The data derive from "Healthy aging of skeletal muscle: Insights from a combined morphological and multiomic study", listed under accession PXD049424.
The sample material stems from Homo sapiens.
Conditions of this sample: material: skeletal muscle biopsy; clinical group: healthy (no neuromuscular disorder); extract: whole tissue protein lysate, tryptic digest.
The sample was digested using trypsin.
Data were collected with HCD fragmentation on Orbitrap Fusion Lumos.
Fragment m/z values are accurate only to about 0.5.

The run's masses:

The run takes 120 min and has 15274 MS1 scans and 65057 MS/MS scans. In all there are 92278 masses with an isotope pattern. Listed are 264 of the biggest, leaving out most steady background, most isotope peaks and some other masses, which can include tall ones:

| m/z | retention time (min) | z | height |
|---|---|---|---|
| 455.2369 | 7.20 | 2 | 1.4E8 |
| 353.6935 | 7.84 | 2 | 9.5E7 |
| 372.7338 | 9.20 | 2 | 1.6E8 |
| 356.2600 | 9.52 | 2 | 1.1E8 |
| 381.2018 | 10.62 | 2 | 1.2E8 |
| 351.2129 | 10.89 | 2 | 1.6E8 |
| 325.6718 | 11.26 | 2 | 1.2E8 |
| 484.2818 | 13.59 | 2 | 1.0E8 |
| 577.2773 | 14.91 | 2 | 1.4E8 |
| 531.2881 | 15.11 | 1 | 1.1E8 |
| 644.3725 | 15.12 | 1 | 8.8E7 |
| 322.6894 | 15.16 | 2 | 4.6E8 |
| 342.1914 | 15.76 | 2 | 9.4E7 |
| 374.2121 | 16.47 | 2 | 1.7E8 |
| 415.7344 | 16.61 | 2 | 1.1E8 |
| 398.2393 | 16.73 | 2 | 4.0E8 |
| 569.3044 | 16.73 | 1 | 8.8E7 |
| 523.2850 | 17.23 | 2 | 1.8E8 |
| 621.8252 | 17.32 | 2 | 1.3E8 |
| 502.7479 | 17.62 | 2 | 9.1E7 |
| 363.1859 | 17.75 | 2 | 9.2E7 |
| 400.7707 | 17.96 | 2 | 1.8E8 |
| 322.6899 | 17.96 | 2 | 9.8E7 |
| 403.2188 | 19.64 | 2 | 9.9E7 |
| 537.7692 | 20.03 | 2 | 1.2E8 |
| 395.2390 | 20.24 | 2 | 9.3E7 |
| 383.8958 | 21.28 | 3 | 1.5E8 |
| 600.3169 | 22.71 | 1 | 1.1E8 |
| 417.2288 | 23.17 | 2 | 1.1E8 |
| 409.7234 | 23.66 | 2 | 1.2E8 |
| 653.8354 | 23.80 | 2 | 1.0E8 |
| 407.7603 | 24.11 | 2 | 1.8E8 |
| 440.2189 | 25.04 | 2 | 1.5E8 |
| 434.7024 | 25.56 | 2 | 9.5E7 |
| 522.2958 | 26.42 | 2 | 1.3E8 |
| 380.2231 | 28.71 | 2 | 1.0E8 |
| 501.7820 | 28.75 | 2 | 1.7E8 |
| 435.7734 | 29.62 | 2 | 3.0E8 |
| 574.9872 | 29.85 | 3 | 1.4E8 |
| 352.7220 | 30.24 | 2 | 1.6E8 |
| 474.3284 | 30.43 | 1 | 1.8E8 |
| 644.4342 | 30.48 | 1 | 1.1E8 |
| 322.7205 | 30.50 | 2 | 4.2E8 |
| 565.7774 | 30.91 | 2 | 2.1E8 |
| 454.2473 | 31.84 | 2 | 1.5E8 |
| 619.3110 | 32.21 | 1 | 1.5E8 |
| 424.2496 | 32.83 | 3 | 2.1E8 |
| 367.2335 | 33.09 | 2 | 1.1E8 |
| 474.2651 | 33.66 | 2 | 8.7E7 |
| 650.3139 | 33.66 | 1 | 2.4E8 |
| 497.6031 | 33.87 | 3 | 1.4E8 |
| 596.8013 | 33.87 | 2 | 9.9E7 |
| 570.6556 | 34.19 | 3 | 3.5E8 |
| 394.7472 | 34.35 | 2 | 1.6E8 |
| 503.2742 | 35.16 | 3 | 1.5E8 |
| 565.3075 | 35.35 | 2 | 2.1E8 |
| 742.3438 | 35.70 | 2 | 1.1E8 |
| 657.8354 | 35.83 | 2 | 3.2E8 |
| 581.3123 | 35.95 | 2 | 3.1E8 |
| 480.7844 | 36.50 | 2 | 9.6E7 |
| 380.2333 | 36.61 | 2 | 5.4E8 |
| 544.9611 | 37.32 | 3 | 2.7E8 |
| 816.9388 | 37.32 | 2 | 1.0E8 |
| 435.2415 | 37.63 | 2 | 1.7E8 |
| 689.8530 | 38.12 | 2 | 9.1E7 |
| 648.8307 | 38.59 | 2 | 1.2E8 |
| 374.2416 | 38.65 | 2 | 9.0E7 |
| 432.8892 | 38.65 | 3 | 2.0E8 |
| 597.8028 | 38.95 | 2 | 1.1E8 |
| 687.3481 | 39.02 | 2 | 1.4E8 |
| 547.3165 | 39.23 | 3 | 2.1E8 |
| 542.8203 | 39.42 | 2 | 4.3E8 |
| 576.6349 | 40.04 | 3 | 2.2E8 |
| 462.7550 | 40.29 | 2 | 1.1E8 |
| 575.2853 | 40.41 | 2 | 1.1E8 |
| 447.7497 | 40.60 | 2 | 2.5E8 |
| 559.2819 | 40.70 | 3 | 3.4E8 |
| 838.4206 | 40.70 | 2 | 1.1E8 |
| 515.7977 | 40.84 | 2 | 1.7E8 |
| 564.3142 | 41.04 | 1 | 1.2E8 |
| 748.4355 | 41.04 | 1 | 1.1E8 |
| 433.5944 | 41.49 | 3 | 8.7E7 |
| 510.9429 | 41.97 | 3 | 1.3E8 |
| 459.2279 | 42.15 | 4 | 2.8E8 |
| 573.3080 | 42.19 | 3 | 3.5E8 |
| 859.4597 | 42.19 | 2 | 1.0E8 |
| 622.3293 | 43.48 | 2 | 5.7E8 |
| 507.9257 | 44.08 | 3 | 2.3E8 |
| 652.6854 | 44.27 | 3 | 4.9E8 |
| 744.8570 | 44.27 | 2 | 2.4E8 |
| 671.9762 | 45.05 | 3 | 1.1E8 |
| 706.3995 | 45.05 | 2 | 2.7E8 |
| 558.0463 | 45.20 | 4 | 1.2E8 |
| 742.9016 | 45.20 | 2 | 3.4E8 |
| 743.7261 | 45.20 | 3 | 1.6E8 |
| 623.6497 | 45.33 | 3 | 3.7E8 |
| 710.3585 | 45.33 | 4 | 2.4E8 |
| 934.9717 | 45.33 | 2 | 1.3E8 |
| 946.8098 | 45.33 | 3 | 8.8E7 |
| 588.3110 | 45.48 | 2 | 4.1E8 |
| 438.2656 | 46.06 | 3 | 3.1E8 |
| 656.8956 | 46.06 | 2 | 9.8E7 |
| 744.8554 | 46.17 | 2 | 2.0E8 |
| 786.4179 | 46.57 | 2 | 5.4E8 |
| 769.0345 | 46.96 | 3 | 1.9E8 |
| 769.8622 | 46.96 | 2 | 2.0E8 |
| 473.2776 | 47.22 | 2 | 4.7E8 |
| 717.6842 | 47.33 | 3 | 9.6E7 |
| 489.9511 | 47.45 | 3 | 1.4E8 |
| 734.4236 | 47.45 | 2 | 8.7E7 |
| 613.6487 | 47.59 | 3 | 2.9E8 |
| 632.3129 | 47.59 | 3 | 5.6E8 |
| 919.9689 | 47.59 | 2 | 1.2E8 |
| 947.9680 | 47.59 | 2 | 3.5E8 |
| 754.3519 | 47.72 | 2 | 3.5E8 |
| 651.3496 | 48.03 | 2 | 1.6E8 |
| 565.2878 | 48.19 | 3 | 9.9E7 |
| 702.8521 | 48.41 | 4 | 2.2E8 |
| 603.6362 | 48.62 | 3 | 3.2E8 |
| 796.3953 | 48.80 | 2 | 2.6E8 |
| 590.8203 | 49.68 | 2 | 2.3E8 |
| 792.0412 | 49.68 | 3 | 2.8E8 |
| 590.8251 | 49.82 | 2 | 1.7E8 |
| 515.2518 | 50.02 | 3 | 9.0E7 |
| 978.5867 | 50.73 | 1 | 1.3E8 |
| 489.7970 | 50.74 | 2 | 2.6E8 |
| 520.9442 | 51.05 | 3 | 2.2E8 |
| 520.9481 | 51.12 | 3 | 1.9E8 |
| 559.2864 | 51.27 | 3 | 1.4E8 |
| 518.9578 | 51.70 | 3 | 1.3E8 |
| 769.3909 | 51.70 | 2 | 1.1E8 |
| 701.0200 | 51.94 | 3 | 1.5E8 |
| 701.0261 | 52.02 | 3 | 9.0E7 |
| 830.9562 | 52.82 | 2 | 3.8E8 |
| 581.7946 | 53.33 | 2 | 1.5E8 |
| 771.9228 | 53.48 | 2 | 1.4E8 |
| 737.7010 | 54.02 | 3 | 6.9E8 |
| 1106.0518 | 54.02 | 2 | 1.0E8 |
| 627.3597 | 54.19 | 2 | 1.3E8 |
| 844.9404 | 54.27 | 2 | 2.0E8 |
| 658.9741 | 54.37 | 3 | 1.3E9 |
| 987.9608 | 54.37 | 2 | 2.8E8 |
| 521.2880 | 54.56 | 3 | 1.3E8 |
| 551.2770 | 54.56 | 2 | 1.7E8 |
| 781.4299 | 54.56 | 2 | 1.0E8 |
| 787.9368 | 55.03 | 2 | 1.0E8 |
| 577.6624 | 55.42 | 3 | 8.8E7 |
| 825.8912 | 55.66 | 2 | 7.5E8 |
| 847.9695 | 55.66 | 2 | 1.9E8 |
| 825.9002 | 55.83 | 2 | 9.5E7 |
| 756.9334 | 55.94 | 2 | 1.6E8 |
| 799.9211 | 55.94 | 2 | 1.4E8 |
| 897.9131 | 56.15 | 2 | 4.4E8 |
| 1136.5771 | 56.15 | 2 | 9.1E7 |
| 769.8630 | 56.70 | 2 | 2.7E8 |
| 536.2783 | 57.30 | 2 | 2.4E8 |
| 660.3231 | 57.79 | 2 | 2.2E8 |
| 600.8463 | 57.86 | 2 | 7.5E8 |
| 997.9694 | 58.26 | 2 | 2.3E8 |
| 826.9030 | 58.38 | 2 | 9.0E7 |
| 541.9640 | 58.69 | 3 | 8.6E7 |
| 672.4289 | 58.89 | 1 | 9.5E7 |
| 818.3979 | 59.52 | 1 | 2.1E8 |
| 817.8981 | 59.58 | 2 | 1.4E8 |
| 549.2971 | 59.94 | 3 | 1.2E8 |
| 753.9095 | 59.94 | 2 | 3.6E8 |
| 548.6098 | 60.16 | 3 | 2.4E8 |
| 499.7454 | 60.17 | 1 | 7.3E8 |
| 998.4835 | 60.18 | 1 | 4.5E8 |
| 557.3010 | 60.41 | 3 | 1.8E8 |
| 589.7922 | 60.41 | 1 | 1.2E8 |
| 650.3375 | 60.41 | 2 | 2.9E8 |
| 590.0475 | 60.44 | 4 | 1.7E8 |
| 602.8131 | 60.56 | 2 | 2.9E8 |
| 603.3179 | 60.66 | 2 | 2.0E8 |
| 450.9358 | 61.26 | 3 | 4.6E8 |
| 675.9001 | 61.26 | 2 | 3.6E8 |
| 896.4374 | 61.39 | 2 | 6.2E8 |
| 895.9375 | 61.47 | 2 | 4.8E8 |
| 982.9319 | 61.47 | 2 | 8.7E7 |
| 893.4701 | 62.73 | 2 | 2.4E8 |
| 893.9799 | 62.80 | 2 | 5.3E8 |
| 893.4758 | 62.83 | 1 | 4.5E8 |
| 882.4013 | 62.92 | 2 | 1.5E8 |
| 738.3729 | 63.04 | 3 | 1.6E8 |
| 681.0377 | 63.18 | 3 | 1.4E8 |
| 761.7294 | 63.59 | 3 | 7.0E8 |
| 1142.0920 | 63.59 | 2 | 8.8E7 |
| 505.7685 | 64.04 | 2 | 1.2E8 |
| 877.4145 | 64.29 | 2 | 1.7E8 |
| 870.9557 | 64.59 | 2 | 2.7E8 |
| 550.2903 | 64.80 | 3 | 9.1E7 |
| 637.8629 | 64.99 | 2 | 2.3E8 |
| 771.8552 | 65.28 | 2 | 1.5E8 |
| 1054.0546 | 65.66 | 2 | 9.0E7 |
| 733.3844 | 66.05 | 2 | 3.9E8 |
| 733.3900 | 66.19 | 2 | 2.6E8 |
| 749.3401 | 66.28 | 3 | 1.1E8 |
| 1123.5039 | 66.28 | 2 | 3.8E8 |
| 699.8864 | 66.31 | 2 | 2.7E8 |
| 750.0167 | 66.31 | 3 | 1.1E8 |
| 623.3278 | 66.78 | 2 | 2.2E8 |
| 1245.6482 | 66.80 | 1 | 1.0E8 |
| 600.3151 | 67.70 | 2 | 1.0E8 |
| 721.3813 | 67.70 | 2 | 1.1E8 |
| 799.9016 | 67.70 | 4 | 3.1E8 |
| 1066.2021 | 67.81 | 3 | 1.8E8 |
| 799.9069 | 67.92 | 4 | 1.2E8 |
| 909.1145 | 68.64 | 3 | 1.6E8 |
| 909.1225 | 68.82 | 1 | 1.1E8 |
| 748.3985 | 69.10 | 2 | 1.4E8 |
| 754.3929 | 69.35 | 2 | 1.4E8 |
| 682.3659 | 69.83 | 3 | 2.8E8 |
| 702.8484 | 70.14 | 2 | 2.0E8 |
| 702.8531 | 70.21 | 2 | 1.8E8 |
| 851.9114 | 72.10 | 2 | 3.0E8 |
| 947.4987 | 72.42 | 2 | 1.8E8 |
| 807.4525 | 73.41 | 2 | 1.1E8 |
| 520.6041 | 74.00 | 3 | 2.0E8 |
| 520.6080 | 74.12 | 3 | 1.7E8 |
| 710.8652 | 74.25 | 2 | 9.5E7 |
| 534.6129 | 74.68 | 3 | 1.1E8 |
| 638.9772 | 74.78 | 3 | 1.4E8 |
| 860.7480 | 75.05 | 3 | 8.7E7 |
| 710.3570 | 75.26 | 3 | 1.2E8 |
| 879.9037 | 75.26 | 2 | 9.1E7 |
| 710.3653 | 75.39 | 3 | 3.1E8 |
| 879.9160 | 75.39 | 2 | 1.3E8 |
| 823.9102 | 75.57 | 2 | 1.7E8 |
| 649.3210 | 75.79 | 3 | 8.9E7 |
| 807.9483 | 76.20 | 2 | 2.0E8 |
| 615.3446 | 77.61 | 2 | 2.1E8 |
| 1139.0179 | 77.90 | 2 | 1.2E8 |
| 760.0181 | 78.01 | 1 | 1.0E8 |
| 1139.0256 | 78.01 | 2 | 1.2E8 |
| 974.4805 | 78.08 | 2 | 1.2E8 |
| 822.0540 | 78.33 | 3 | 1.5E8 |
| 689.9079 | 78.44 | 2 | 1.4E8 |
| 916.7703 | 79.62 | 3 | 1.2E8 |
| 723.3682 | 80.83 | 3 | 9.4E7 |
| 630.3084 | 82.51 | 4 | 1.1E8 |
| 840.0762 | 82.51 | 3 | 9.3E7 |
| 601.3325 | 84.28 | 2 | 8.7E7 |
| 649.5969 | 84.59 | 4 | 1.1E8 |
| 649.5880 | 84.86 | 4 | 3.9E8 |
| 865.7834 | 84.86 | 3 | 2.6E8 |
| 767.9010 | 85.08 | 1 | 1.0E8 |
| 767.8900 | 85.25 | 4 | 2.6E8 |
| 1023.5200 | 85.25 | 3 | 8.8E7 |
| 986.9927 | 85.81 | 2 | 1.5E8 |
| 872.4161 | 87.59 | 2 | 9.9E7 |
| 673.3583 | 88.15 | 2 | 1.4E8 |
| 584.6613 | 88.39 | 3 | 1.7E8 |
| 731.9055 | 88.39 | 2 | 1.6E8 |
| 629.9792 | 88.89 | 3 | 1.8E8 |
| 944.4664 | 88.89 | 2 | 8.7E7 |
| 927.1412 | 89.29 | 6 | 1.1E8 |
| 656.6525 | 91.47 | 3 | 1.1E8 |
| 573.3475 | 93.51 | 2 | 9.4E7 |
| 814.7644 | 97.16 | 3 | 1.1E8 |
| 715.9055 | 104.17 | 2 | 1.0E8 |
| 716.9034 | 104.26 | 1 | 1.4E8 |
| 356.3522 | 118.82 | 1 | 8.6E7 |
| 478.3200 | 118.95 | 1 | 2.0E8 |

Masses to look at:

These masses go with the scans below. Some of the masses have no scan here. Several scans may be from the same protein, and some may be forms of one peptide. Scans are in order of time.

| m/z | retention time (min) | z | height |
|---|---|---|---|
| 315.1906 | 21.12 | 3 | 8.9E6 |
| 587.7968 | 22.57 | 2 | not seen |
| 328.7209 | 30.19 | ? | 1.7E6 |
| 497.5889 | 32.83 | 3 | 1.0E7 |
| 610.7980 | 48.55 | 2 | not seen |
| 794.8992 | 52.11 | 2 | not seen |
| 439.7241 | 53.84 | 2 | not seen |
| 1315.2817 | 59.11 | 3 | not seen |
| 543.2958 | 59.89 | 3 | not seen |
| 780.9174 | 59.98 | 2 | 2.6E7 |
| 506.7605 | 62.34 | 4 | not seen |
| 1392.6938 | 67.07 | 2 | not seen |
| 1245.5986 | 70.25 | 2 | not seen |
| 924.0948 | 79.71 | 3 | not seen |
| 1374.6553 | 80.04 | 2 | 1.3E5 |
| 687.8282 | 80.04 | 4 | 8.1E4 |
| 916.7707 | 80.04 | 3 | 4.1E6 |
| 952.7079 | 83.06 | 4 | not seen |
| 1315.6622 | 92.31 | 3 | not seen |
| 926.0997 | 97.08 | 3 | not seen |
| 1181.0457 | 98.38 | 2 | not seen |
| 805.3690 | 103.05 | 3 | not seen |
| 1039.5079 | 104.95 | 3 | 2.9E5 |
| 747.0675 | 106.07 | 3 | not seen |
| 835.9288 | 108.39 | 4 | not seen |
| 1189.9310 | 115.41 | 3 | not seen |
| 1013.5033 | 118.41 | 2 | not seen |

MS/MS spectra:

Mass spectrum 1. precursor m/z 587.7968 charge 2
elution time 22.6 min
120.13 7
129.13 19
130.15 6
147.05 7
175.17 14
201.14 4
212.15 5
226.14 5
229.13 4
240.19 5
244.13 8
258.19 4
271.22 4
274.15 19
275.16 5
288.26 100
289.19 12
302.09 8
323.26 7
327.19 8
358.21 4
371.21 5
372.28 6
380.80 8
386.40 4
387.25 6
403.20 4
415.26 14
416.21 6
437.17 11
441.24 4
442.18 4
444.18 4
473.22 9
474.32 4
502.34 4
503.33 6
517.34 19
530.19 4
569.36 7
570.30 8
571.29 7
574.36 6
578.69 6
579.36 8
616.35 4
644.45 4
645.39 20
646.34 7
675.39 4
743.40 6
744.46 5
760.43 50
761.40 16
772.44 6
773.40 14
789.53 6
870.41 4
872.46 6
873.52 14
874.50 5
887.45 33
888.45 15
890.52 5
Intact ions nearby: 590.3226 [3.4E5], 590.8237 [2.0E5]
Match: D(-h2o)GFIDKNDLR
ID confidence: strong, 85%
Next best: none close
Peak assignments: 288.26 is y2, 760.43 is y6, 887.45 is b8, 645.39 is y5, 274.15 is a3, 517.34 is y4, 761.40 is y6 isotope, 888.45 is b8 isotope, 873.52 is y7, 175.17 is y1, 415.26 is b4, 437.17 is y7²⁺, 302.09 is b3, 323.26 is y5²⁺, 120.13 is imm(F), 646.34 is y5 isotope, 772.44 is b7, 387.25 is a4, 743.40 is y6-NH3, 874.50 is y7 isotope, 271.22 is y2-NH3, 870.41 is b8-NH3, 530.19 is b5, 403.20 is y3

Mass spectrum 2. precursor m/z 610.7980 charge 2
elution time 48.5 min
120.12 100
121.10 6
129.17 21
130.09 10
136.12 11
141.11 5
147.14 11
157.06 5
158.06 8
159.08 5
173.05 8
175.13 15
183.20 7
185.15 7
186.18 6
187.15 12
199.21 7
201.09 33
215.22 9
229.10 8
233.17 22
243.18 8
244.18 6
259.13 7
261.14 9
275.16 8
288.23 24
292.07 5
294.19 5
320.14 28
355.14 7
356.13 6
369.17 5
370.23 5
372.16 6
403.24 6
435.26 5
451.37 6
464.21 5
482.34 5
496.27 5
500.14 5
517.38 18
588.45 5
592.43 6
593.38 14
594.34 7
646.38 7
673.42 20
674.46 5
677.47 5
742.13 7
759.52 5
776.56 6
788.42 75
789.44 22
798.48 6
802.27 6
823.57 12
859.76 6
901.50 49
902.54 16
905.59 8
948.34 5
Compared with scan 1, this peptide measures about 46.00 Da heavier. Recurring here: scan 1's y1, y2, y3 and y4.
Match: DGFIDK(fo)NDLR
ID confidence: strong, 90%
Next best: none close
Peak assignments: 120.12 is imm(F), 788.42 is y6, 901.50 is y7, 320.14 is b3, 288.23 is y2, 789.44 is y6 isotope, 673.42 is y5, 517.38 is y4, 902.54 is y7 isotope, 175.13 is y1, 173.05 is b2, 158.06 is y1-NH3, 403.24 is y3, 451.37 is y7²⁺, 674.46 is y5 isotope, 292.07 is a3, 157.06 is y1-H2O

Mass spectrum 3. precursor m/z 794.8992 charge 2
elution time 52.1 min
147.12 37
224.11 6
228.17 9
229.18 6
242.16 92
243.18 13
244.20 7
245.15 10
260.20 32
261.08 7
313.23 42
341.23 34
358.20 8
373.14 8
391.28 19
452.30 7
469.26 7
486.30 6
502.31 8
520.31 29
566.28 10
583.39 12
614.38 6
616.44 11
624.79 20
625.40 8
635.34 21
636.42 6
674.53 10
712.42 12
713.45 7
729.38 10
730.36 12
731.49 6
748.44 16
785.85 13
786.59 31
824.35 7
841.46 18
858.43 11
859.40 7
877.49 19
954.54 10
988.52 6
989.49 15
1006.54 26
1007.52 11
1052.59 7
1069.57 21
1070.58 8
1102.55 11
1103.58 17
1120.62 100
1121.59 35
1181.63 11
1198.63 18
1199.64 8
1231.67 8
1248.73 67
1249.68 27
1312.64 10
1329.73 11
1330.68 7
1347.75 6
Match: (fo)-VNVKNEEIDEMIK
ID confidence: strong, 90%
Next best: none close
Peak assignments: 1120.62 is y9, 242.16 is b2, 1248.73 is y10, 313.23 is a3, 147.12 is y1, 1121.59 is y9 isotope, 341.23 is b3, 260.20 is y2, 520.31 is y4, 1249.68 is y10 isotope, 1006.54 is y8, 1069.57 is b9, 635.34 is y5, 624.79 is y10²⁺, 391.28 is y3, 877.49 is y7, 1198.63 is b10, 841.46 is b7, 1103.58 is y9-NH3, 748.44 is y6, 989.49 is y8-NH3, 785.85 is prec-H2O²⁺, 712.42 is b6, 583.39 is b5, 730.36 is y6-H2O, 1007.52 is y8 isotope, 1329.73 is b11 or y11-H2O, 1102.55 is y9-H2O, 1181.63 is b10-NH3, 674.53 is y11²⁺, 566.28 is b5-NH3, 1312.64 is b11-NH3, 954.54 is b8, 1199.64 is b10 isotope, 1070.58 is b9 isotope, 502.31 is y4-H2O, 1231.67 is y10-NH3, 452.30 is b4-NH3, 824.35 is b7-NH3, 1052.59 is b9-NH3, 469.26 is b4, 1347.75 is y11, 224.11 is b2-H2O, 636.42 is y5 isotope, 988.52 is y8-H2O

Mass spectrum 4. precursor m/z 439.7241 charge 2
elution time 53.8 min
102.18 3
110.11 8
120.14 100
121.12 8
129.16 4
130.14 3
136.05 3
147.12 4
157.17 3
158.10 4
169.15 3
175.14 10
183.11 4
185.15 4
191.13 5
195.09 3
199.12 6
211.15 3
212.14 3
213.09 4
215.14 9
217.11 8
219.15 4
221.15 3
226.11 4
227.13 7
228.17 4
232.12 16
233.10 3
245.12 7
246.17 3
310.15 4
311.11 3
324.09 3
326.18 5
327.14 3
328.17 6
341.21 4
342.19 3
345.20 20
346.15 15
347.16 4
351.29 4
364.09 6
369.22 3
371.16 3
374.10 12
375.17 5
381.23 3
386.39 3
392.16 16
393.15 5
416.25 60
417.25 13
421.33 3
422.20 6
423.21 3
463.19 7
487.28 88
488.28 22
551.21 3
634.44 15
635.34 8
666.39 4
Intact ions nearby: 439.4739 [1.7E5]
Match: (fo)-DTFAALGR
ID confidence: strong, 85%
Next best: none close
Peak assignments: 120.14 is imm(F), 487.28 is y5, 416.25 is y4, 488.28 is y5 isotope, 345.20 is y3, 232.12 is y2, 392.16 is b3, 634.44 is y6, 417.25 is y4 isotope, 374.10 is b3-H2O, 175.14 is y1, 215.14 is y2-NH3, 635.34 is y6 isotope, 217.11 is a2, 227.13 is b2-H2O, 463.19 is b4, 245.12 is b2, 364.09 is a3, 328.17 is y3-NH3, 393.15 is b3 isotope, 158.10 is y1-NH3

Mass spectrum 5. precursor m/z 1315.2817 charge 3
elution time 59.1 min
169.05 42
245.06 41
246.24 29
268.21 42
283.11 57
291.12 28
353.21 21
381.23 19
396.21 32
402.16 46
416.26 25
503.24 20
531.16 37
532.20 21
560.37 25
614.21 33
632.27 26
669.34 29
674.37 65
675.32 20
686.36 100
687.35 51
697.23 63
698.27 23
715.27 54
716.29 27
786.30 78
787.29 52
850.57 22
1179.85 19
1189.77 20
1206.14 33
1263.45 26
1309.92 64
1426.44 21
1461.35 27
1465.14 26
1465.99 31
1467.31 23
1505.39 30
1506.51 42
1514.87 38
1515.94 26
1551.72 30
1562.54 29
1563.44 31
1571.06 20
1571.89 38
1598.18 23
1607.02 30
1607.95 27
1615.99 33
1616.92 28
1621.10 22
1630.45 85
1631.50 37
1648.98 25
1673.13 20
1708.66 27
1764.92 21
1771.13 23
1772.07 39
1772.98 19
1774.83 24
Match: none found

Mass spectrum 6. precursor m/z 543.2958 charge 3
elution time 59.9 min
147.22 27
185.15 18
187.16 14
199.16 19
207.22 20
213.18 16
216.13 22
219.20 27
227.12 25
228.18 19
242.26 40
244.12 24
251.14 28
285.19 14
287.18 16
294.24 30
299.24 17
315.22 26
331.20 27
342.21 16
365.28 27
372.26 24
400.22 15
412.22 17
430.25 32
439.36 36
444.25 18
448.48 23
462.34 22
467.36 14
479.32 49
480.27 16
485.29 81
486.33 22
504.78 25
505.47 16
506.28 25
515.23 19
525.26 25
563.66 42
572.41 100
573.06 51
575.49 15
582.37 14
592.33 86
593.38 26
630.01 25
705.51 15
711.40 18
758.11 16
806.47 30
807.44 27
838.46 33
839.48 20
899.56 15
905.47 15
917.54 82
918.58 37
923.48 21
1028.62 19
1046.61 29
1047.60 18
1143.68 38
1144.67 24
Match: LKGADPEE(-h2o)TILNAFK
ID confidence: moderate, 75%
Next best: LKGADPEET(-h2o)ILNAFK [very weak, 15%]
Positional isomers that this scan does not fully resolve.
Peak assignments under the best match: 572.41 is y10²⁺, 592.33 is y5, 917.54 is y8, 485.29 is b5, 479.32 is y4, 242.26 is b2, 1143.68 is y10, 918.58 is y8 isotope, 806.47 is y7, 294.24 is y2, 1046.61 is y9, 365.28 is y3, 147.22 is y1, 593.38 is y5 isotope, 630.01 is y11²⁺, 1144.67 is y10 isotope, 462.34 is b9²⁺ or y4-NH3, 486.33 is b5 isotope, 923.48 is b9, 1028.62 is y9-H2O, 711.40 is b7, 1047.60 is y9 isotope, 299.24 is b3, 480.27 is y4 isotope, 758.11 is y14²⁺, 899.56 is y8-H2O, 705.51 is y6, 905.47 is b9-H2O, 575.49 is b11²⁺, 467.36 is b5-H2O, 582.37 is b6

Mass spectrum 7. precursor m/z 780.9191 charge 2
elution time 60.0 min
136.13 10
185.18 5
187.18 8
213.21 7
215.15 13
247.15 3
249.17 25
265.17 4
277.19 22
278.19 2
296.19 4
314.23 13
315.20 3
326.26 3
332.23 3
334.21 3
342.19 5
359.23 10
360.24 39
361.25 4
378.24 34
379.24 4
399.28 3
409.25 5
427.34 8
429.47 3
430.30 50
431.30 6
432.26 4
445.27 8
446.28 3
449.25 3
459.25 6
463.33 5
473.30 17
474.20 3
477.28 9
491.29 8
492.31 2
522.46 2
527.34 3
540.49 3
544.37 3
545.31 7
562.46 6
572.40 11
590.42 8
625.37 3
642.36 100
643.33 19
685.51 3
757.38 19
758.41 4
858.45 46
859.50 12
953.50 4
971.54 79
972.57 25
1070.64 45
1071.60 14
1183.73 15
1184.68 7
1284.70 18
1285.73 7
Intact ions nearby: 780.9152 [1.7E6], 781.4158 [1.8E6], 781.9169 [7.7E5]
Match: LYTLVLTDPDAPSR
ID confidence: very strong, 99%
Next best: none close
Peak assignments: 642.36 is y6, 971.54 is y9, 430.30 is y4, 858.45 is y8, 1070.64 is y10, 360.24 is b3-H2O, 378.24 is b3, 972.57 is y9 isotope, 249.17 is a2, 277.19 is b2, 643.33 is y6 isotope, 757.38 is y7, 1284.70 is y12, 473.30 is b4-H2O, 1183.73 is y11, 1071.60 is y10 isotope, 859.50 is y8 isotope, 572.40 is b5-H2O, 136.13 is imm(Y), 359.23 is y3, 477.28 is y9-H2O²⁺, 491.29 is b4, 590.42 is b5, 1285.73 is y12 isotope, 545.31 is y5, 431.30 is y4 isotope, 562.46 is a5, 463.33 is a4, 342.19 is y3-NH3, 758.41 is y7 isotope, 953.50 is y9-H2O, 625.37 is y6-NH3, 527.34 is y5-H2O, 474.20 is b4-H2O isotope, 685.51 is b6-H2O, 492.31 is b4 isotope

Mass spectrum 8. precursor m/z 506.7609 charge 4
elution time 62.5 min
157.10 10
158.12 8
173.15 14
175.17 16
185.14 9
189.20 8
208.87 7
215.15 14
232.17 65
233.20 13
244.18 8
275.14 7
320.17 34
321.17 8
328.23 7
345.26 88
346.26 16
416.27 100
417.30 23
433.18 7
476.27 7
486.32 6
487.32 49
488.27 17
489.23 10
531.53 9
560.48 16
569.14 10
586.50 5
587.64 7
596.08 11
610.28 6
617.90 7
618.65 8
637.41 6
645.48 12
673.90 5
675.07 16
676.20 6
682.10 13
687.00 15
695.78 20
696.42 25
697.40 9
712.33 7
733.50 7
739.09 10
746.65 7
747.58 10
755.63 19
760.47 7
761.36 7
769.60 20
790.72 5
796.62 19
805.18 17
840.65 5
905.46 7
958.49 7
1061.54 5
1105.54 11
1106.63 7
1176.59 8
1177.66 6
Against scan 4, this peptide measures about 1145.58 Da heavier. Shared peaks include scan 4's y1, y2, y3, y4 and y5.
Match: DGFIDKNDLRDTFAALGR
ID confidence: very strong, 99%
Next best: none close
Peak assignments: 416.27 is y4, 345.26 is y3, 232.17 is y2, 487.32 is y5, 320.17 is b3, 417.30 is y4 isotope, 769.60 is b13²⁺, 695.78 is b12²⁺, 796.62 is y14²⁺, 805.18 is b14²⁺, 488.27 is y5 isotope, 560.48 is y10²⁺, 675.07 is y12²⁺, 175.17 is y1, 687.00 is b12-H2O²⁺, 173.15 is b2 or y3²⁺, 215.15 is y2-NH3, 645.48 is b11²⁺, 739.09 is y13²⁺, 569.14 is y15³⁺, 157.10 is y1-H2O, 244.18 is y5²⁺, 905.46 is b8, 208.87 is y4²⁺, 760.47 is b13-H2O²⁺, 617.90 is y11²⁺, 328.23 is y3-NH3, 433.18 is b4, 840.65 is b15²⁺

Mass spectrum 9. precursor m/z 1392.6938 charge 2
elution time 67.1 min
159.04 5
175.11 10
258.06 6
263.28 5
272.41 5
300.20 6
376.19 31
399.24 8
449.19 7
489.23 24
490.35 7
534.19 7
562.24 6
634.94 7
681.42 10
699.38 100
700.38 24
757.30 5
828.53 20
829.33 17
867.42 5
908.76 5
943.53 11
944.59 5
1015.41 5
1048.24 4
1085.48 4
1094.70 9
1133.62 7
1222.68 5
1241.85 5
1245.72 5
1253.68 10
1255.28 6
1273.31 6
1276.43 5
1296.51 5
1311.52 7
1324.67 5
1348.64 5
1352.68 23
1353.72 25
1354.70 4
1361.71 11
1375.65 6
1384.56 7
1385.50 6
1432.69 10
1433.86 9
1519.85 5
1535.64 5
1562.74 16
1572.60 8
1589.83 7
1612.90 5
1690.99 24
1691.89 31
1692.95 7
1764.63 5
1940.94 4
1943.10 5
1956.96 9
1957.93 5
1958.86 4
Match: YVWLVYEQDRPLKC(triox)DEPILSNR
ID confidence: strong, 90%
Next best: none close
Peak assignments: 699.38 is y6, 376.19 is y3, 1691.89 is b13 isotope, 489.23 is y4, 1690.99 is b13, 700.38 is y6 isotope, 1352.68 is b10, 828.53 is y7, 1562.74 is b12, 943.53 is y8, 175.11 is y1, 681.42 is y6-H2O, 1432.69 is y12, 1956.96 is b15, 1433.86 is y12 isotope, 449.19 is b3, 534.19 is a4, 490.35 is y4 isotope, 562.24 is b4, 1222.68 is y10, 1324.67 is a10, 1957.93 is b15 isotope, 159.04 is imm(W), 263.28 is b2, 944.59 is y8 isotope

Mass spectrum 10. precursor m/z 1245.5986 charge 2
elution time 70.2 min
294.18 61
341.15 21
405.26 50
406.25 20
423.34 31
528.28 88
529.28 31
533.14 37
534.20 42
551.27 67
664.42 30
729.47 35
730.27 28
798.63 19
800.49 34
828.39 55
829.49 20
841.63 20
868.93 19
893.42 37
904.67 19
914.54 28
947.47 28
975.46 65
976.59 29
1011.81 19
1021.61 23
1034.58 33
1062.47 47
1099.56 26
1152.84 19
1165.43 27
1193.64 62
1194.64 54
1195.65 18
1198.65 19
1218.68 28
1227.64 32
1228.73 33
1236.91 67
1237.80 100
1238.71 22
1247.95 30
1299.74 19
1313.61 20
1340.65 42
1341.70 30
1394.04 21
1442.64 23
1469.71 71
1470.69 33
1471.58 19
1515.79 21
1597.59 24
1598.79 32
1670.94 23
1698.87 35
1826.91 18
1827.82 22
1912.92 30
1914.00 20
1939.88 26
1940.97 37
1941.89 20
Match: RAGGAN(deam)SNVFSMFEQTQIQEFK
ID confidence: strong, 85%
Next best: none close
Peak assignments: 528.28 is b6, 1469.71 is b14, 1236.91 is prec-H2O²⁺, 551.27 is y4, 975.46 is b10, 1193.64 is b12, 294.18 is y2, 828.39 is b9, 1194.64 is b12 isotope, 405.26 is y3-H2O, 1062.47 is b11, 1340.65 is b13, 1940.97 is b18 isotope, 893.42 is y7, 1698.87 is b16, 729.47 is b8, 1034.58 is b19²⁺, 1470.69 is b14 isotope, 529.28 is b6 isotope, 423.34 is y3, 1341.70 is b13 isotope, 664.42 is y5, 976.59 is b10 isotope, 947.47 is a10, 1939.88 is b18, 1597.59 is b15, 1021.61 is y8, 1827.82 is b17 isotope, 1515.79 is y12, 829.49 is b9 isotope, 1826.91 is b17

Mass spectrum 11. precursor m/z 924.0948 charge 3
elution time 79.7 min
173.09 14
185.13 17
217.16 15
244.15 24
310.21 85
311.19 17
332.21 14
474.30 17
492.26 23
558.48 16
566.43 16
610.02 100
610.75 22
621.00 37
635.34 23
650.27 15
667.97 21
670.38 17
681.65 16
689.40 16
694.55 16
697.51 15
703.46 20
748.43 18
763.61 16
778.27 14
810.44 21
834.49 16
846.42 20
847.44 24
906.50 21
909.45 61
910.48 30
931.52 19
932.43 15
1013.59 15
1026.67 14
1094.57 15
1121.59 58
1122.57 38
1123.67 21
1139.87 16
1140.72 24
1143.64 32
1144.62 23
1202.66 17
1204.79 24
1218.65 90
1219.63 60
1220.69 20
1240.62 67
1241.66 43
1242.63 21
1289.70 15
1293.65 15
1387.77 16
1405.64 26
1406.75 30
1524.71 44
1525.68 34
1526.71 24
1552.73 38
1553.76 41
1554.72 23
Match: unidentified

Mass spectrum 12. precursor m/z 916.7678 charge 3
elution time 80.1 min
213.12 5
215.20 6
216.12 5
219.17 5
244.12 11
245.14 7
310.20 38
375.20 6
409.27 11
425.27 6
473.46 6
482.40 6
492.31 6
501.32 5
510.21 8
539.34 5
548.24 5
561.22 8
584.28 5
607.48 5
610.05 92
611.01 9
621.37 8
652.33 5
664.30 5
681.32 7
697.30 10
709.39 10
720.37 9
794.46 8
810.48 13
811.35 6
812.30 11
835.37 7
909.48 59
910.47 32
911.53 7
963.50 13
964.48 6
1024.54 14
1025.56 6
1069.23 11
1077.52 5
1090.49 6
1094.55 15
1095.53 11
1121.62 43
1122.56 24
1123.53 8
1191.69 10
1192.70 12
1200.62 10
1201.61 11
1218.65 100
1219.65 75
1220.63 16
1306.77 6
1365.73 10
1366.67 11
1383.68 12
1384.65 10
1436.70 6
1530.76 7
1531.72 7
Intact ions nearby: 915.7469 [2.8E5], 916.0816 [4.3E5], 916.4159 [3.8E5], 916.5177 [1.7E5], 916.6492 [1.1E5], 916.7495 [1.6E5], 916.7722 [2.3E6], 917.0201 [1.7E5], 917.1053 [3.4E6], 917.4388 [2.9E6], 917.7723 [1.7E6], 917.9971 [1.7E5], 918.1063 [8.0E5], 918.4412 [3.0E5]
Match: FSKEEVDQMFAAFPPDVTGNLDYK
ID confidence: very strong, 99%
Next best: none close
Peak assignments: 1218.65 is y11, 610.05 is y11²⁺, 1219.65 is y11 isotope, 909.48 is y8, 1121.62 is y10, 310.20 is y2, 910.47 is y8 isotope, 1122.56 is y10 isotope, 1094.55 is b9, 1024.54 is y9, 810.48 is y7, 963.50 is b8, 1383.68 is b12, 1366.67 is b12-NH3, 1095.53 is b9 isotope, 1201.61 is y11-NH3, 709.39 is y6, 1384.65 is b12 isotope, 1200.62 is y11-H2O, 1365.73 is y12, 720.37 is b6, 561.22 is y10²⁺, 621.37 is b5, 1530.76 is b13, 1531.72 is b13 isotope, 835.37 is b7, 811.35 is y7 isotope, 964.48 is b8 isotope, 482.40 is b8²⁺, 1436.70 is y13, 425.27 is y3, 1025.56 is y9 isotope, 492.31 is b4, 652.33 is y5, 213.12 is y3²⁺, 1077.52 is b9-NH3

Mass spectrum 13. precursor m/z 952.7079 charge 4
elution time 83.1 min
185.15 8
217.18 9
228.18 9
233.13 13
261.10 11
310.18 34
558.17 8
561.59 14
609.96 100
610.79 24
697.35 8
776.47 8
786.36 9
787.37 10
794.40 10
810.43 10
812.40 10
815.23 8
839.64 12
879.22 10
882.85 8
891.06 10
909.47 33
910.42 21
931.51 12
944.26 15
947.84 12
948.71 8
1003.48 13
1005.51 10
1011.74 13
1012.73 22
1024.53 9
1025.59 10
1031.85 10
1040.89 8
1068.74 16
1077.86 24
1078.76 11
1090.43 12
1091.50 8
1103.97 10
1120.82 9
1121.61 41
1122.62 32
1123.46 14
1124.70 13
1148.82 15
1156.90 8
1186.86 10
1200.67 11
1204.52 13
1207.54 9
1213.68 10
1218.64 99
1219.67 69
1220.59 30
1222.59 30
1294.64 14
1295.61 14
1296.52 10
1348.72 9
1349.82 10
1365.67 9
Compared with scan 12, this peptide measures about 1059.52 Da heavier. The peaks in common include that scan's y2, y7, y8, y9, y10, y11, y11²⁺ and y12.
Match: EMLTTQAERFSKEEVDQMFAAFPPDVTGNLDYK
ID confidence: very strong, 99%
Next best: none close
Peak assignments: 609.96 is y11²⁺, 1218.64 is y11, 1219.67 is y11 isotope, 1121.61 is y10, 310.18 is y2, 909.47 is y8, 1122.62 is y10 isotope, 910.42 is y8 isotope, 1068.74 is b18-H2O²⁺, 1295.61 is b22²⁺, 1294.64 is b11, 233.13 is a2, 261.10 is b2, 810.43 is y7, 1186.86 is b20²⁺, 1024.53 is y9, 1207.54 is b10, 1365.67 is y12, 776.47 is b13²⁺

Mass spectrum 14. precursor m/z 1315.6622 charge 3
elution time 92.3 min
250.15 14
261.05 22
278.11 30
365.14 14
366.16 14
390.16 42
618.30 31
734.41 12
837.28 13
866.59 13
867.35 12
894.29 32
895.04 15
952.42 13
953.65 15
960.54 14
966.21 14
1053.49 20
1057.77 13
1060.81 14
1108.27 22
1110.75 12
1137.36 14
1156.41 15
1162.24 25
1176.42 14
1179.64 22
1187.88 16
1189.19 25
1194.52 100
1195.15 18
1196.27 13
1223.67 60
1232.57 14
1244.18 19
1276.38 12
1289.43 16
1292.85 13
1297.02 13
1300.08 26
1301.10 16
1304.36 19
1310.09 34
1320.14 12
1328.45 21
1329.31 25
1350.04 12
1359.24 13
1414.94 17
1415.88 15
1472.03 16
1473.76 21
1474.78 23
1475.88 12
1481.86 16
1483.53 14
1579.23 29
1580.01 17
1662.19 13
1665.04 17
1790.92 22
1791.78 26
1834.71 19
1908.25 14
Match: NYSPYYNTIDDLKDQ(deam)IVDLTVGNNKTLLDIDNTR
ID confidence: very weak, 20%
Next best: NYSPYYNTIDDLKDQIVDLTVGNN(deam)KTLLDIDNTR [very weak, 15%]; NYSPYYNTIDDLKDQIVDLTVGN(deam)NKTLLDIDNTR [very weak, 15%]; NYSPYYN(deam)TIDDLKDQIVDLTVGNNKTLLDIDNTR [very weak, 5%]
Positional isomers that this scan does not fully resolve.
Peak assignments under the best match: 1194.52 is y31³⁺, 1223.67 is y32³⁺, 390.16 is y3, 894.29 is y16²⁺, 618.30 is y5, 278.11 is b2, 1579.23 is y28²⁺, 1300.08 is y23²⁺, 1162.24 is y30³⁺, 1474.78 is y13 isotope, 1179.64 is y21²⁺, 1790.92 is y31²⁺, 261.05 is b2-NH3, 1328.45 is b11-H2O, 1473.76 is y13, 1053.49 is y28³⁺, 1834.71 is y32²⁺, 1472.03 is y26²⁺, 365.14 is b3, 250.15 is a2, 1057.77 is y19²⁺

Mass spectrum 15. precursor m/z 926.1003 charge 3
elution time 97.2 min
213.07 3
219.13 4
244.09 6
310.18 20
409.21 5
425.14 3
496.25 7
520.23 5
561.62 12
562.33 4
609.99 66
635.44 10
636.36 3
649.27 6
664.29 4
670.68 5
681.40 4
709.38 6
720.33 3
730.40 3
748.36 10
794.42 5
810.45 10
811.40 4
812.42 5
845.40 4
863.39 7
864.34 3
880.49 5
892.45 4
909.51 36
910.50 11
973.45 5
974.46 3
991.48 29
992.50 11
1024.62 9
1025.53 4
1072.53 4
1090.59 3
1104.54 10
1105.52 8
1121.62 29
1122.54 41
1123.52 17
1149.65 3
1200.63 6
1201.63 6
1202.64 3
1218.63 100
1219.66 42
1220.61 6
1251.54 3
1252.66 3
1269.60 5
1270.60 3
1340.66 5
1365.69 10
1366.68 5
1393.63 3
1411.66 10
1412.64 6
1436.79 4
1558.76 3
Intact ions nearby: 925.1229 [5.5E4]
Compared with scan 12, the neutral mass is about 28.00 Da heavier. Shared peaks include scan 12's y7, y8, y9, y10, y11, y11²⁺, y12 and y13. Moved by the same mass: that scan's b4 to 520.23, b5 to 649.27, b6 to 748.36, b7 to 863.39, b8 to 991.48.
Match: (fo)-FSKEEVDQMFAAFPPDVTGNLDYK
ID confidence: moderate, 75%
Next best: FS(fo)KEEVDQMFAAFPPDVTGNLDYK [very weak, 5%]
Positional isomers that this scan does not fully resolve.
Peak assignments under the best match: 1218.63 is y11, 609.99 is y11²⁺, 1219.66 is y11 isotope, 1122.54 is b9, 909.51 is y8, 991.48 is b8, 1121.62 is y10, 310.18 is y2, 1123.52 is b9 isotope, 561.62 is y10²⁺ or b9²⁺, 910.50 is y8 isotope, 992.50 is b8 isotope, 748.36 is b6, 810.45 is y7, 635.44 is b10²⁺ or y5-NH3, 1104.54 is b9-H2O or y10-NH3, 1365.69 is y12, 1411.66 is b12, 1024.62 is y9, 863.39 is b7, 496.25 is b8²⁺, 1201.63 is y11-NH3, 1200.63 is y11-H2O, 649.27 is b5, 709.38 is y6, 1412.64 is b12 isotope, 1366.68 is y12 isotope, 973.45 is b8-H2O, 1340.66 is b11, 520.23 is b4, 1269.60 is b10, 811.40 is y7 isotope, 1436.79 is y13, 845.40 is b7-H2O, 892.45 is y8-NH3, 1270.60 is b10 isotope, 425.14 is y3, 730.40 is b6-H2O, 864.34 is b7 isotope, 1202.64 is y11-NH3 isotope, 1393.63 is b12-H2O, 1252.66 is b10-NH3, 1251.54 is b10-H2O, 1558.76 is b13

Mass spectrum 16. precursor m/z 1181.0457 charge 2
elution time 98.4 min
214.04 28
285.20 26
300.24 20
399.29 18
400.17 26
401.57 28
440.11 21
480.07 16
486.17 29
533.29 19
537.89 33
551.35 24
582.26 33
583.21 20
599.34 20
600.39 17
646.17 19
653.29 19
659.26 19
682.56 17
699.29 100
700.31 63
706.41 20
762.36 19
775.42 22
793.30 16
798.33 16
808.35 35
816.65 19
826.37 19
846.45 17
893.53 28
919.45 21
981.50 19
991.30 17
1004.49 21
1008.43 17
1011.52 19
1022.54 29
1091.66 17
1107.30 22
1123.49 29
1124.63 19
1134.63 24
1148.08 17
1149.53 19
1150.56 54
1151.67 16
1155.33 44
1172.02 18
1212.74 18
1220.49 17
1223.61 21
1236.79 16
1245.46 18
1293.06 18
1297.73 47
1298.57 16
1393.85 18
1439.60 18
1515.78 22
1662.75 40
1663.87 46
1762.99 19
Compared with scan 10, this peptide measures about 129.11 Da lighter. Recurring here: scan 10's y4, y7 and y12. Moved by the same mass: scan 10's b6 to 399.29 (b5 here), b9 to 699.29 (b8 here), b10 to 846.45 (b9 here).
Match: (fo)-AGGANSNVFSMFEQTQIQEFK
ID confidence: strong, 85%
Next best: none close
Peak assignments: 699.29 is b8, 1150.56 is y9, 1297.73 is y10, 1663.87 is y13 isotope, 1662.75 is y13, 582.26 is b7-H2O, 486.17 is b6, 893.53 is y7, 214.04 is b3, 285.20 is b4, 551.35 is y4, 775.42 is y6-NH3, 1515.78 is y12, 1004.49 is y8-NH3, 533.29 is y4-H2O, 399.29 is b5, 1172.02 is prec-H2O²⁺, 846.45 is b9, 1298.57 is y10 isotope, 1151.67 is y9 isotope

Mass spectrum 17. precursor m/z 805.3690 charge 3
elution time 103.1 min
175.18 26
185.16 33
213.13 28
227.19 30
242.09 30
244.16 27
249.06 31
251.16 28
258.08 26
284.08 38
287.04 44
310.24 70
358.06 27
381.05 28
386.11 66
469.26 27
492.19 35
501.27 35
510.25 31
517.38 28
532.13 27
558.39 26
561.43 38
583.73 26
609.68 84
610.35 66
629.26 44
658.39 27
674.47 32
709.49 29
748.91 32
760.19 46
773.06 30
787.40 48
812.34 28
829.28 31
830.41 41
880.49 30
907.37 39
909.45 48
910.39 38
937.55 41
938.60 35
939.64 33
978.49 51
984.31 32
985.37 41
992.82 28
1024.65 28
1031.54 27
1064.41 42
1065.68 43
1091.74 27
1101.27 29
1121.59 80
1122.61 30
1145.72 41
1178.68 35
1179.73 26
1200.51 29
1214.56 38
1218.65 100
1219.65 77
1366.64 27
Compared with scan 12, the neutral mass is about 334.20 Da lighter. Shared peaks include scan 12's y3²⁺, y6, y8, y9, y10, y10²⁺, y11 and y11²⁺. Moved by the same mass: scan 12's b5 to 287.04 (b2 here), b6 to 386.11 (b3 here), b7 to 501.27 (b4 here), b8 to 629.26 (b5 here), b9 to 760.19 (b6 here).
Match: (fo)-EEVDQMFAAFPPDVTGNLDYK
ID confidence: strong, 90%
Next best: none close
Peak assignments: 1218.65 is y11, 609.68 is y11²⁺, 1121.59 is y10, 1219.65 is y11 isotope, 310.24 is y2, 386.11 is b3, 978.49 is b8, 909.45 is y8, 760.19 is b6, 287.04 is b2, 629.26 is b5, 1064.41 is y19²⁺, 907.37 is b7, 561.43 is y10²⁺, 501.27 is b4, 1122.61 is y10 isotope, 709.49 is y6, 1024.65 is y9, 251.16 is b4²⁺, 213.13 is y3²⁺

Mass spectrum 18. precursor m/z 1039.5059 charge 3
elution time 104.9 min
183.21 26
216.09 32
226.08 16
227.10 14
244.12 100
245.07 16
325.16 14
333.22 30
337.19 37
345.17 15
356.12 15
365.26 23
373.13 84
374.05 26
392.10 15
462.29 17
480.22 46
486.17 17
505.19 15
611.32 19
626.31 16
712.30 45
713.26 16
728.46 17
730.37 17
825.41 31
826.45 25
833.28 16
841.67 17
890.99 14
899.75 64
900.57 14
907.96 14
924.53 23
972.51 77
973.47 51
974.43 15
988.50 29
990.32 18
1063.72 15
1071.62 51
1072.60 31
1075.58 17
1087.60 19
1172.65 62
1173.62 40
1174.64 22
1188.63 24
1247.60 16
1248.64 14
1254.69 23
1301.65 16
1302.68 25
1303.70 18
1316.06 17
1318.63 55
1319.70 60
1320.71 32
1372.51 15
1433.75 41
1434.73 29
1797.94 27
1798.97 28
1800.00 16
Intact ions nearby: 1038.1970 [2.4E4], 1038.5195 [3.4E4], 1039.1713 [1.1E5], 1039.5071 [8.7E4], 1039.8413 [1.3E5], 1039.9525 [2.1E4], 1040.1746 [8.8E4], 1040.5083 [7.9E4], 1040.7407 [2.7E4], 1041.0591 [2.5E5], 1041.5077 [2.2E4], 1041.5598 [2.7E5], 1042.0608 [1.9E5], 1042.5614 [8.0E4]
Match: NEEIDEM(ox)IKEAPGPINFTVFLTMFGEK at M+1
ID confidence: strong, 85%
Next best: NEEIDEM(ox)IKEAPGPIN(deam)FTVFLTMFGEK [very weak, 5%]
The 1 Da shift has two readings: isotope or deamidation.
Peak assignments under the best match: 244.12 is b2, 373.13 is b3, 972.51 is y8, 899.75 is y16²⁺, 1172.65 is y10, 1319.70 is y11, 1318.63 is b11 or b23²⁺, 973.47 is y8 isotope, 1071.62 is y9, 480.22 is y4, 712.30 is y6, 1433.75 is y12, 1173.62 is y10 isotope, 1320.71 is y11 isotope, 216.09 is a2, 825.41 is y7, 333.22 is y3, 1434.73 is y12 isotope, 1798.97 is y16 isotope, 1797.94 is y16, 374.05 is b3 isotope, 1302.68 is y11-NH3, 611.32 is y5, 1303.70 is y11-NH3 isotope, 486.17 is b4, 1316.06 is y23²⁺, 462.29 is y4-H2O, 730.37 is b6, 226.08 is b2-H2O, 1247.60 is b10, 1301.65 is y11-H2O or b11-NH3, 1372.51 is y24²⁺, 356.12 is b3-NH3, 345.17 is a3, 1063.72 is y19²⁺ or b19-H2O²⁺, 1248.64 is b10 isotope

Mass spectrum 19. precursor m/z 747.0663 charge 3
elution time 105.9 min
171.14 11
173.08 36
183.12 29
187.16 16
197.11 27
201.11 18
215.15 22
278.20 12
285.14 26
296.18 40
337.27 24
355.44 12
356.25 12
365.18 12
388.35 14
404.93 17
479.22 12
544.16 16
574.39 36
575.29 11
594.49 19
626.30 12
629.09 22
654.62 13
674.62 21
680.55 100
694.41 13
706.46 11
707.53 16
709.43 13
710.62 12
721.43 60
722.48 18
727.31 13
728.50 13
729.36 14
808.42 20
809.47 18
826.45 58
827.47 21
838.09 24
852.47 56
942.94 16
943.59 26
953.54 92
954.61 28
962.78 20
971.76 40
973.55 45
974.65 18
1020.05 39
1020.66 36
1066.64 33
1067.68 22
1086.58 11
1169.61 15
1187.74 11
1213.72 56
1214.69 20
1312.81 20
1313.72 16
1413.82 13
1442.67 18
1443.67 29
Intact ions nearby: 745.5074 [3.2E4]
Match: EAPGPINFTVFLTMFGEKLK
ID confidence: very strong, 99%
Next best: none close
Peak assignments: 680.55 is y18³⁺, 953.54 is y8, 721.43 is y6, 826.45 is b8, 1213.72 is y10, 852.47 is y7, 971.76 is y17²⁺, 1020.05 is y18²⁺, 173.08 is a2, 574.39 is y5, 1066.64 is y9, 183.12 is b2-H2O, 954.61 is y8 isotope, 838.09 is y14²⁺, 337.27 is b4-H2O, 629.09 is y16³⁺, 1067.68 is y9 isotope, 827.47 is b8 isotope, 1214.69 is y10 isotope, 1312.81 is y11, 808.42 is b8-H2O, 722.48 is y6 isotope, 201.11 is b2, 942.94 is y16²⁺, 707.53 is y12²⁺, 1313.72 is y11 isotope, 388.35 is y3, 694.41 is b13²⁺, 1413.82 is y12, 575.29 is y5 isotope

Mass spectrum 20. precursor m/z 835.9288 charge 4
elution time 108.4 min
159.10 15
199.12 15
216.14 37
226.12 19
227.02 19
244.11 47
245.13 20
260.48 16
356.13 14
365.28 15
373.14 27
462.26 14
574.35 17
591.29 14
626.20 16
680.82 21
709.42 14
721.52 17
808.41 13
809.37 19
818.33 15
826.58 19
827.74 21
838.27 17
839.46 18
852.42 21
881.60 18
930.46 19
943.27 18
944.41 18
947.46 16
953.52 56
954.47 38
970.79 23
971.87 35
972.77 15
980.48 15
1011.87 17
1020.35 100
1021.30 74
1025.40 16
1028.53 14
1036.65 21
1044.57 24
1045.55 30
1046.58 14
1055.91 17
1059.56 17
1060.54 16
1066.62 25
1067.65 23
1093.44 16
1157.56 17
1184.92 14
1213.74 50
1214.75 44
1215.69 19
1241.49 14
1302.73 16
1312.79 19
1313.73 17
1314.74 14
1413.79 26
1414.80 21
Against scan 19, this peptide measures about 1101.51 Da heavier. The peaks in common include scan 19's y9, y10, y11, y12, y14²⁺, y16²⁺, y17²⁺ and y18²⁺.
Match: NEEIDEMIKEAPGPINFTVFLTMFGEKLK
ID confidence: very strong, 99%
Next best: none close
Peak assignments: 1020.35 is y18²⁺, 953.52 is y8, 1213.74 is y10, 244.11 is b2, 1214.75 is y10 isotope, 954.47 is y8 isotope, 216.14 is a2, 971.87 is y17²⁺, 373.14 is b3, 1413.79 is y12, 1066.62 is y9, 827.74 is y22³⁺, 1414.80 is y12 isotope, 852.42 is y7, 226.12 is b2-H2O, 1312.79 is y11, 943.27 is y16²⁺, 574.35 is y5, 1313.73 is y11 isotope, 721.52 is y6, 838.27 is y14²⁺, 356.13 is b3-NH3

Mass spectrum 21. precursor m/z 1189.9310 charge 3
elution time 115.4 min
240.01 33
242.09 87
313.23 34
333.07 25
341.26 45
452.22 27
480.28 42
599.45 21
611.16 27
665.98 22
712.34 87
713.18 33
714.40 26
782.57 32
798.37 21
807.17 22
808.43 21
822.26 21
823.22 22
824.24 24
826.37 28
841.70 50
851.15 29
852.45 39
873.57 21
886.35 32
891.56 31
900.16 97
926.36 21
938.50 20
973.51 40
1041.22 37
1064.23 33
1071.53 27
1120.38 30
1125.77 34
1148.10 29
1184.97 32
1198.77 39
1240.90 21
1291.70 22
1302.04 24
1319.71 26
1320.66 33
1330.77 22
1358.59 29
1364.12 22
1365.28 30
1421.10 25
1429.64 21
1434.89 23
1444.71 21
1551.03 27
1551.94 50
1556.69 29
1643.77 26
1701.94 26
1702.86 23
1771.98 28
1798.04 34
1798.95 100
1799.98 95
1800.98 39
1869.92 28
Match: (fo)-VNVKNEEIDEMIKEAPGPINFTVFLTMFGEK
ID confidence: very weak, 35%
Next best: none close
Peak assignments: 712.34 is y6 or b6, 242.09 is b2, 341.26 is b3, 480.28 is y4, 1198.77 is b21²⁺ or b10, 313.23 is a3, 1798.04 is y16, 886.35 is b15²⁺, 1120.38 is y20²⁺, 851.15 is y15²⁺, 1071.53 is y9, 452.22 is b4-NH3, 611.16 is y5, 1643.77 is y14, 1319.71 is y11, 333.07 is y3, 808.43 is y7-NH3

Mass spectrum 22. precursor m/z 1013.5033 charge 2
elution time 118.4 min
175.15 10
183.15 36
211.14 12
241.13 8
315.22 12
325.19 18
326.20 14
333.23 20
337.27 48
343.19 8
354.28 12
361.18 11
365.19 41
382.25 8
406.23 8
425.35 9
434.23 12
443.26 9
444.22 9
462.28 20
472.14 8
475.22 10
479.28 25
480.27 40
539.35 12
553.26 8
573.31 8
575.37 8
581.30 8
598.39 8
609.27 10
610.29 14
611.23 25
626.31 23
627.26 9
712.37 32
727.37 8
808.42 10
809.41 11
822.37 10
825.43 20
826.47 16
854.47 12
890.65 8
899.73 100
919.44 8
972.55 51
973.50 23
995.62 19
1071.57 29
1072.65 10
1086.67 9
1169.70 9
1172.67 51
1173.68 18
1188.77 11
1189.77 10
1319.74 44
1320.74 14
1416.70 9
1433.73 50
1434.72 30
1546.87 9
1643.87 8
Match: (fo)-EAPGPINFTVFLTMFGEK
ID confidence: weak, 60%
Next best: none close
Peak assignments: 899.73 is y16²⁺, 972.55 is y8, 1172.67 is y10, 1433.73 is y12, 1319.74 is y11, 365.19 is b4-H2O, 480.27 is y4 or b5, 712.37 is y6, 1434.72 is y12 isotope, 1071.57 is y9, 611.23 is y5, 973.50 is y8 isotope, 333.23 is y3, 462.28 is y4-H2O or b5-H2O, 825.43 is y7, 1173.68 is y10 isotope, 1320.74 is y11 isotope, 326.20 is b3, 315.22 is y3-H2O, 211.14 is b2-H2O, 854.47 is b8, 822.37 is y14²⁺, 1072.65 is y9 isotope, 808.42 is y7-NH3, 1416.70 is y12-NH3, 1546.87 is y13, 575.37 is b6-H2O, 1643.87 is y14, 890.65 is y16-H2O²⁺

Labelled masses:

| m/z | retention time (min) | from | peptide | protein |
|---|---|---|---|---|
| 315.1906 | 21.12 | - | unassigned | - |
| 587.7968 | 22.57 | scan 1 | D(-h2o)GFIDKNDLR | MYL2 |
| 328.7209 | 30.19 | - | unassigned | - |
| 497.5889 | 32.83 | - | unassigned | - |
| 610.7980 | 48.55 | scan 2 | DGFIDK(fo)NDLR | MYL2 |
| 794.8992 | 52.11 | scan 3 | (fo)-VNVKNEEIDEMIK | MYL2 |
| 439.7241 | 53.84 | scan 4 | (fo)-DTFAALGR | MYL2 (or a close relative) |
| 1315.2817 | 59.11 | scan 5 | unassigned | - |
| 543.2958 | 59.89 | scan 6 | LKGADPEE(-h2o)TILNAFK (site uncertain) | MYL2 |
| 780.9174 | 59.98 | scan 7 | LYTLVLTDPDAPSR | PEBP1 |
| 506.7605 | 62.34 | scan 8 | DGFIDKNDLRDTFAALGR | MYL2 |
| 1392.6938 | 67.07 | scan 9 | YVWLVYEQDRPLKC(triox)DEPILSNR | PEBP1 |
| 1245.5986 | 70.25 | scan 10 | RAGGAN(deam)SNVFSMFEQTQIQEFK | MYL2 |
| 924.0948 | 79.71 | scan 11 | unassigned | - |
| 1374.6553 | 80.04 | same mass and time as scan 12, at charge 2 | FSKEEVDQMFAAFPPDVTGNLDYK | MYL2 |
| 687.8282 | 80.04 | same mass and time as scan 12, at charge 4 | FSKEEVDQMFAAFPPDVTGNLDYK | MYL2 |
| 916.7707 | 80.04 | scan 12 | FSKEEVDQMFAAFPPDVTGNLDYK | MYL2 |
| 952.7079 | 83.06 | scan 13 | EMLTTQAERFSKEEVDQMFAAFPPDVTGNLDYK | MYL2 |
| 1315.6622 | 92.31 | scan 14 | NYSPYYNTIDDLKDQ(deam)IVDLTVGNNKTLLDIDNTR (only a guess) | KRT9 (or a close relative), a contaminant, if the peptide is right |
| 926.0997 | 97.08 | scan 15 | (fo)-FSKEEVDQMFAAFPPDVTGNLDYK (site uncertain) | MYL2 |
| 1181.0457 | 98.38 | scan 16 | (fo)-AGGANSNVFSMFEQTQIQEFK | MYL2 |
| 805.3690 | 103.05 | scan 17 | (fo)-EEVDQMFAAFPPDVTGNLDYK | MYL2 |
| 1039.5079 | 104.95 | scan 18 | NEEIDEM(ox)IKEAPGPINFTVFLTMFGEK at M+1 | MYL2 |
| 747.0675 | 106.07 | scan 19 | EAPGPINFTVFLTMFGEKLK | MYL2 (or a close relative) |
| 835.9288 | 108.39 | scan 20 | NEEIDEMIKEAPGPINFTVFLTMFGEKLK | MYL2 |
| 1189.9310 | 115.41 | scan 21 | (fo)-VNVKNEEIDEMIKEAPGPINFTVFLTMFGEK (only a guess) | MYL2, if the peptide is right |
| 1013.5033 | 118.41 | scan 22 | (fo)-EAPGPINFTVFLTMFGEK (uncertain) | MYL2 (or a close relative), if the peptide is right |

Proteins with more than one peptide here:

- Scans 1, 2, 3, 4, 6, 8, 10, 12, 13, 15, 16, 17, 18, 19 and 20: 13 peptides of Myosin regulatory light chain 2, ventricular/cardiac muscle isoform (MYL2, P10916). These scans cover residues 9-30, 41-104 and 121-153 of its 166 residues. 2 of the peptides could also come from a close relative. Scans 21 and 22 may belong here too.
- Scans 7 and 9: 2 peptides of Phosphatidylethanolamine-binding protein 1 (PEBP1, P30086). These scans cover residues 63-76 and 120-141 of its 187 residues.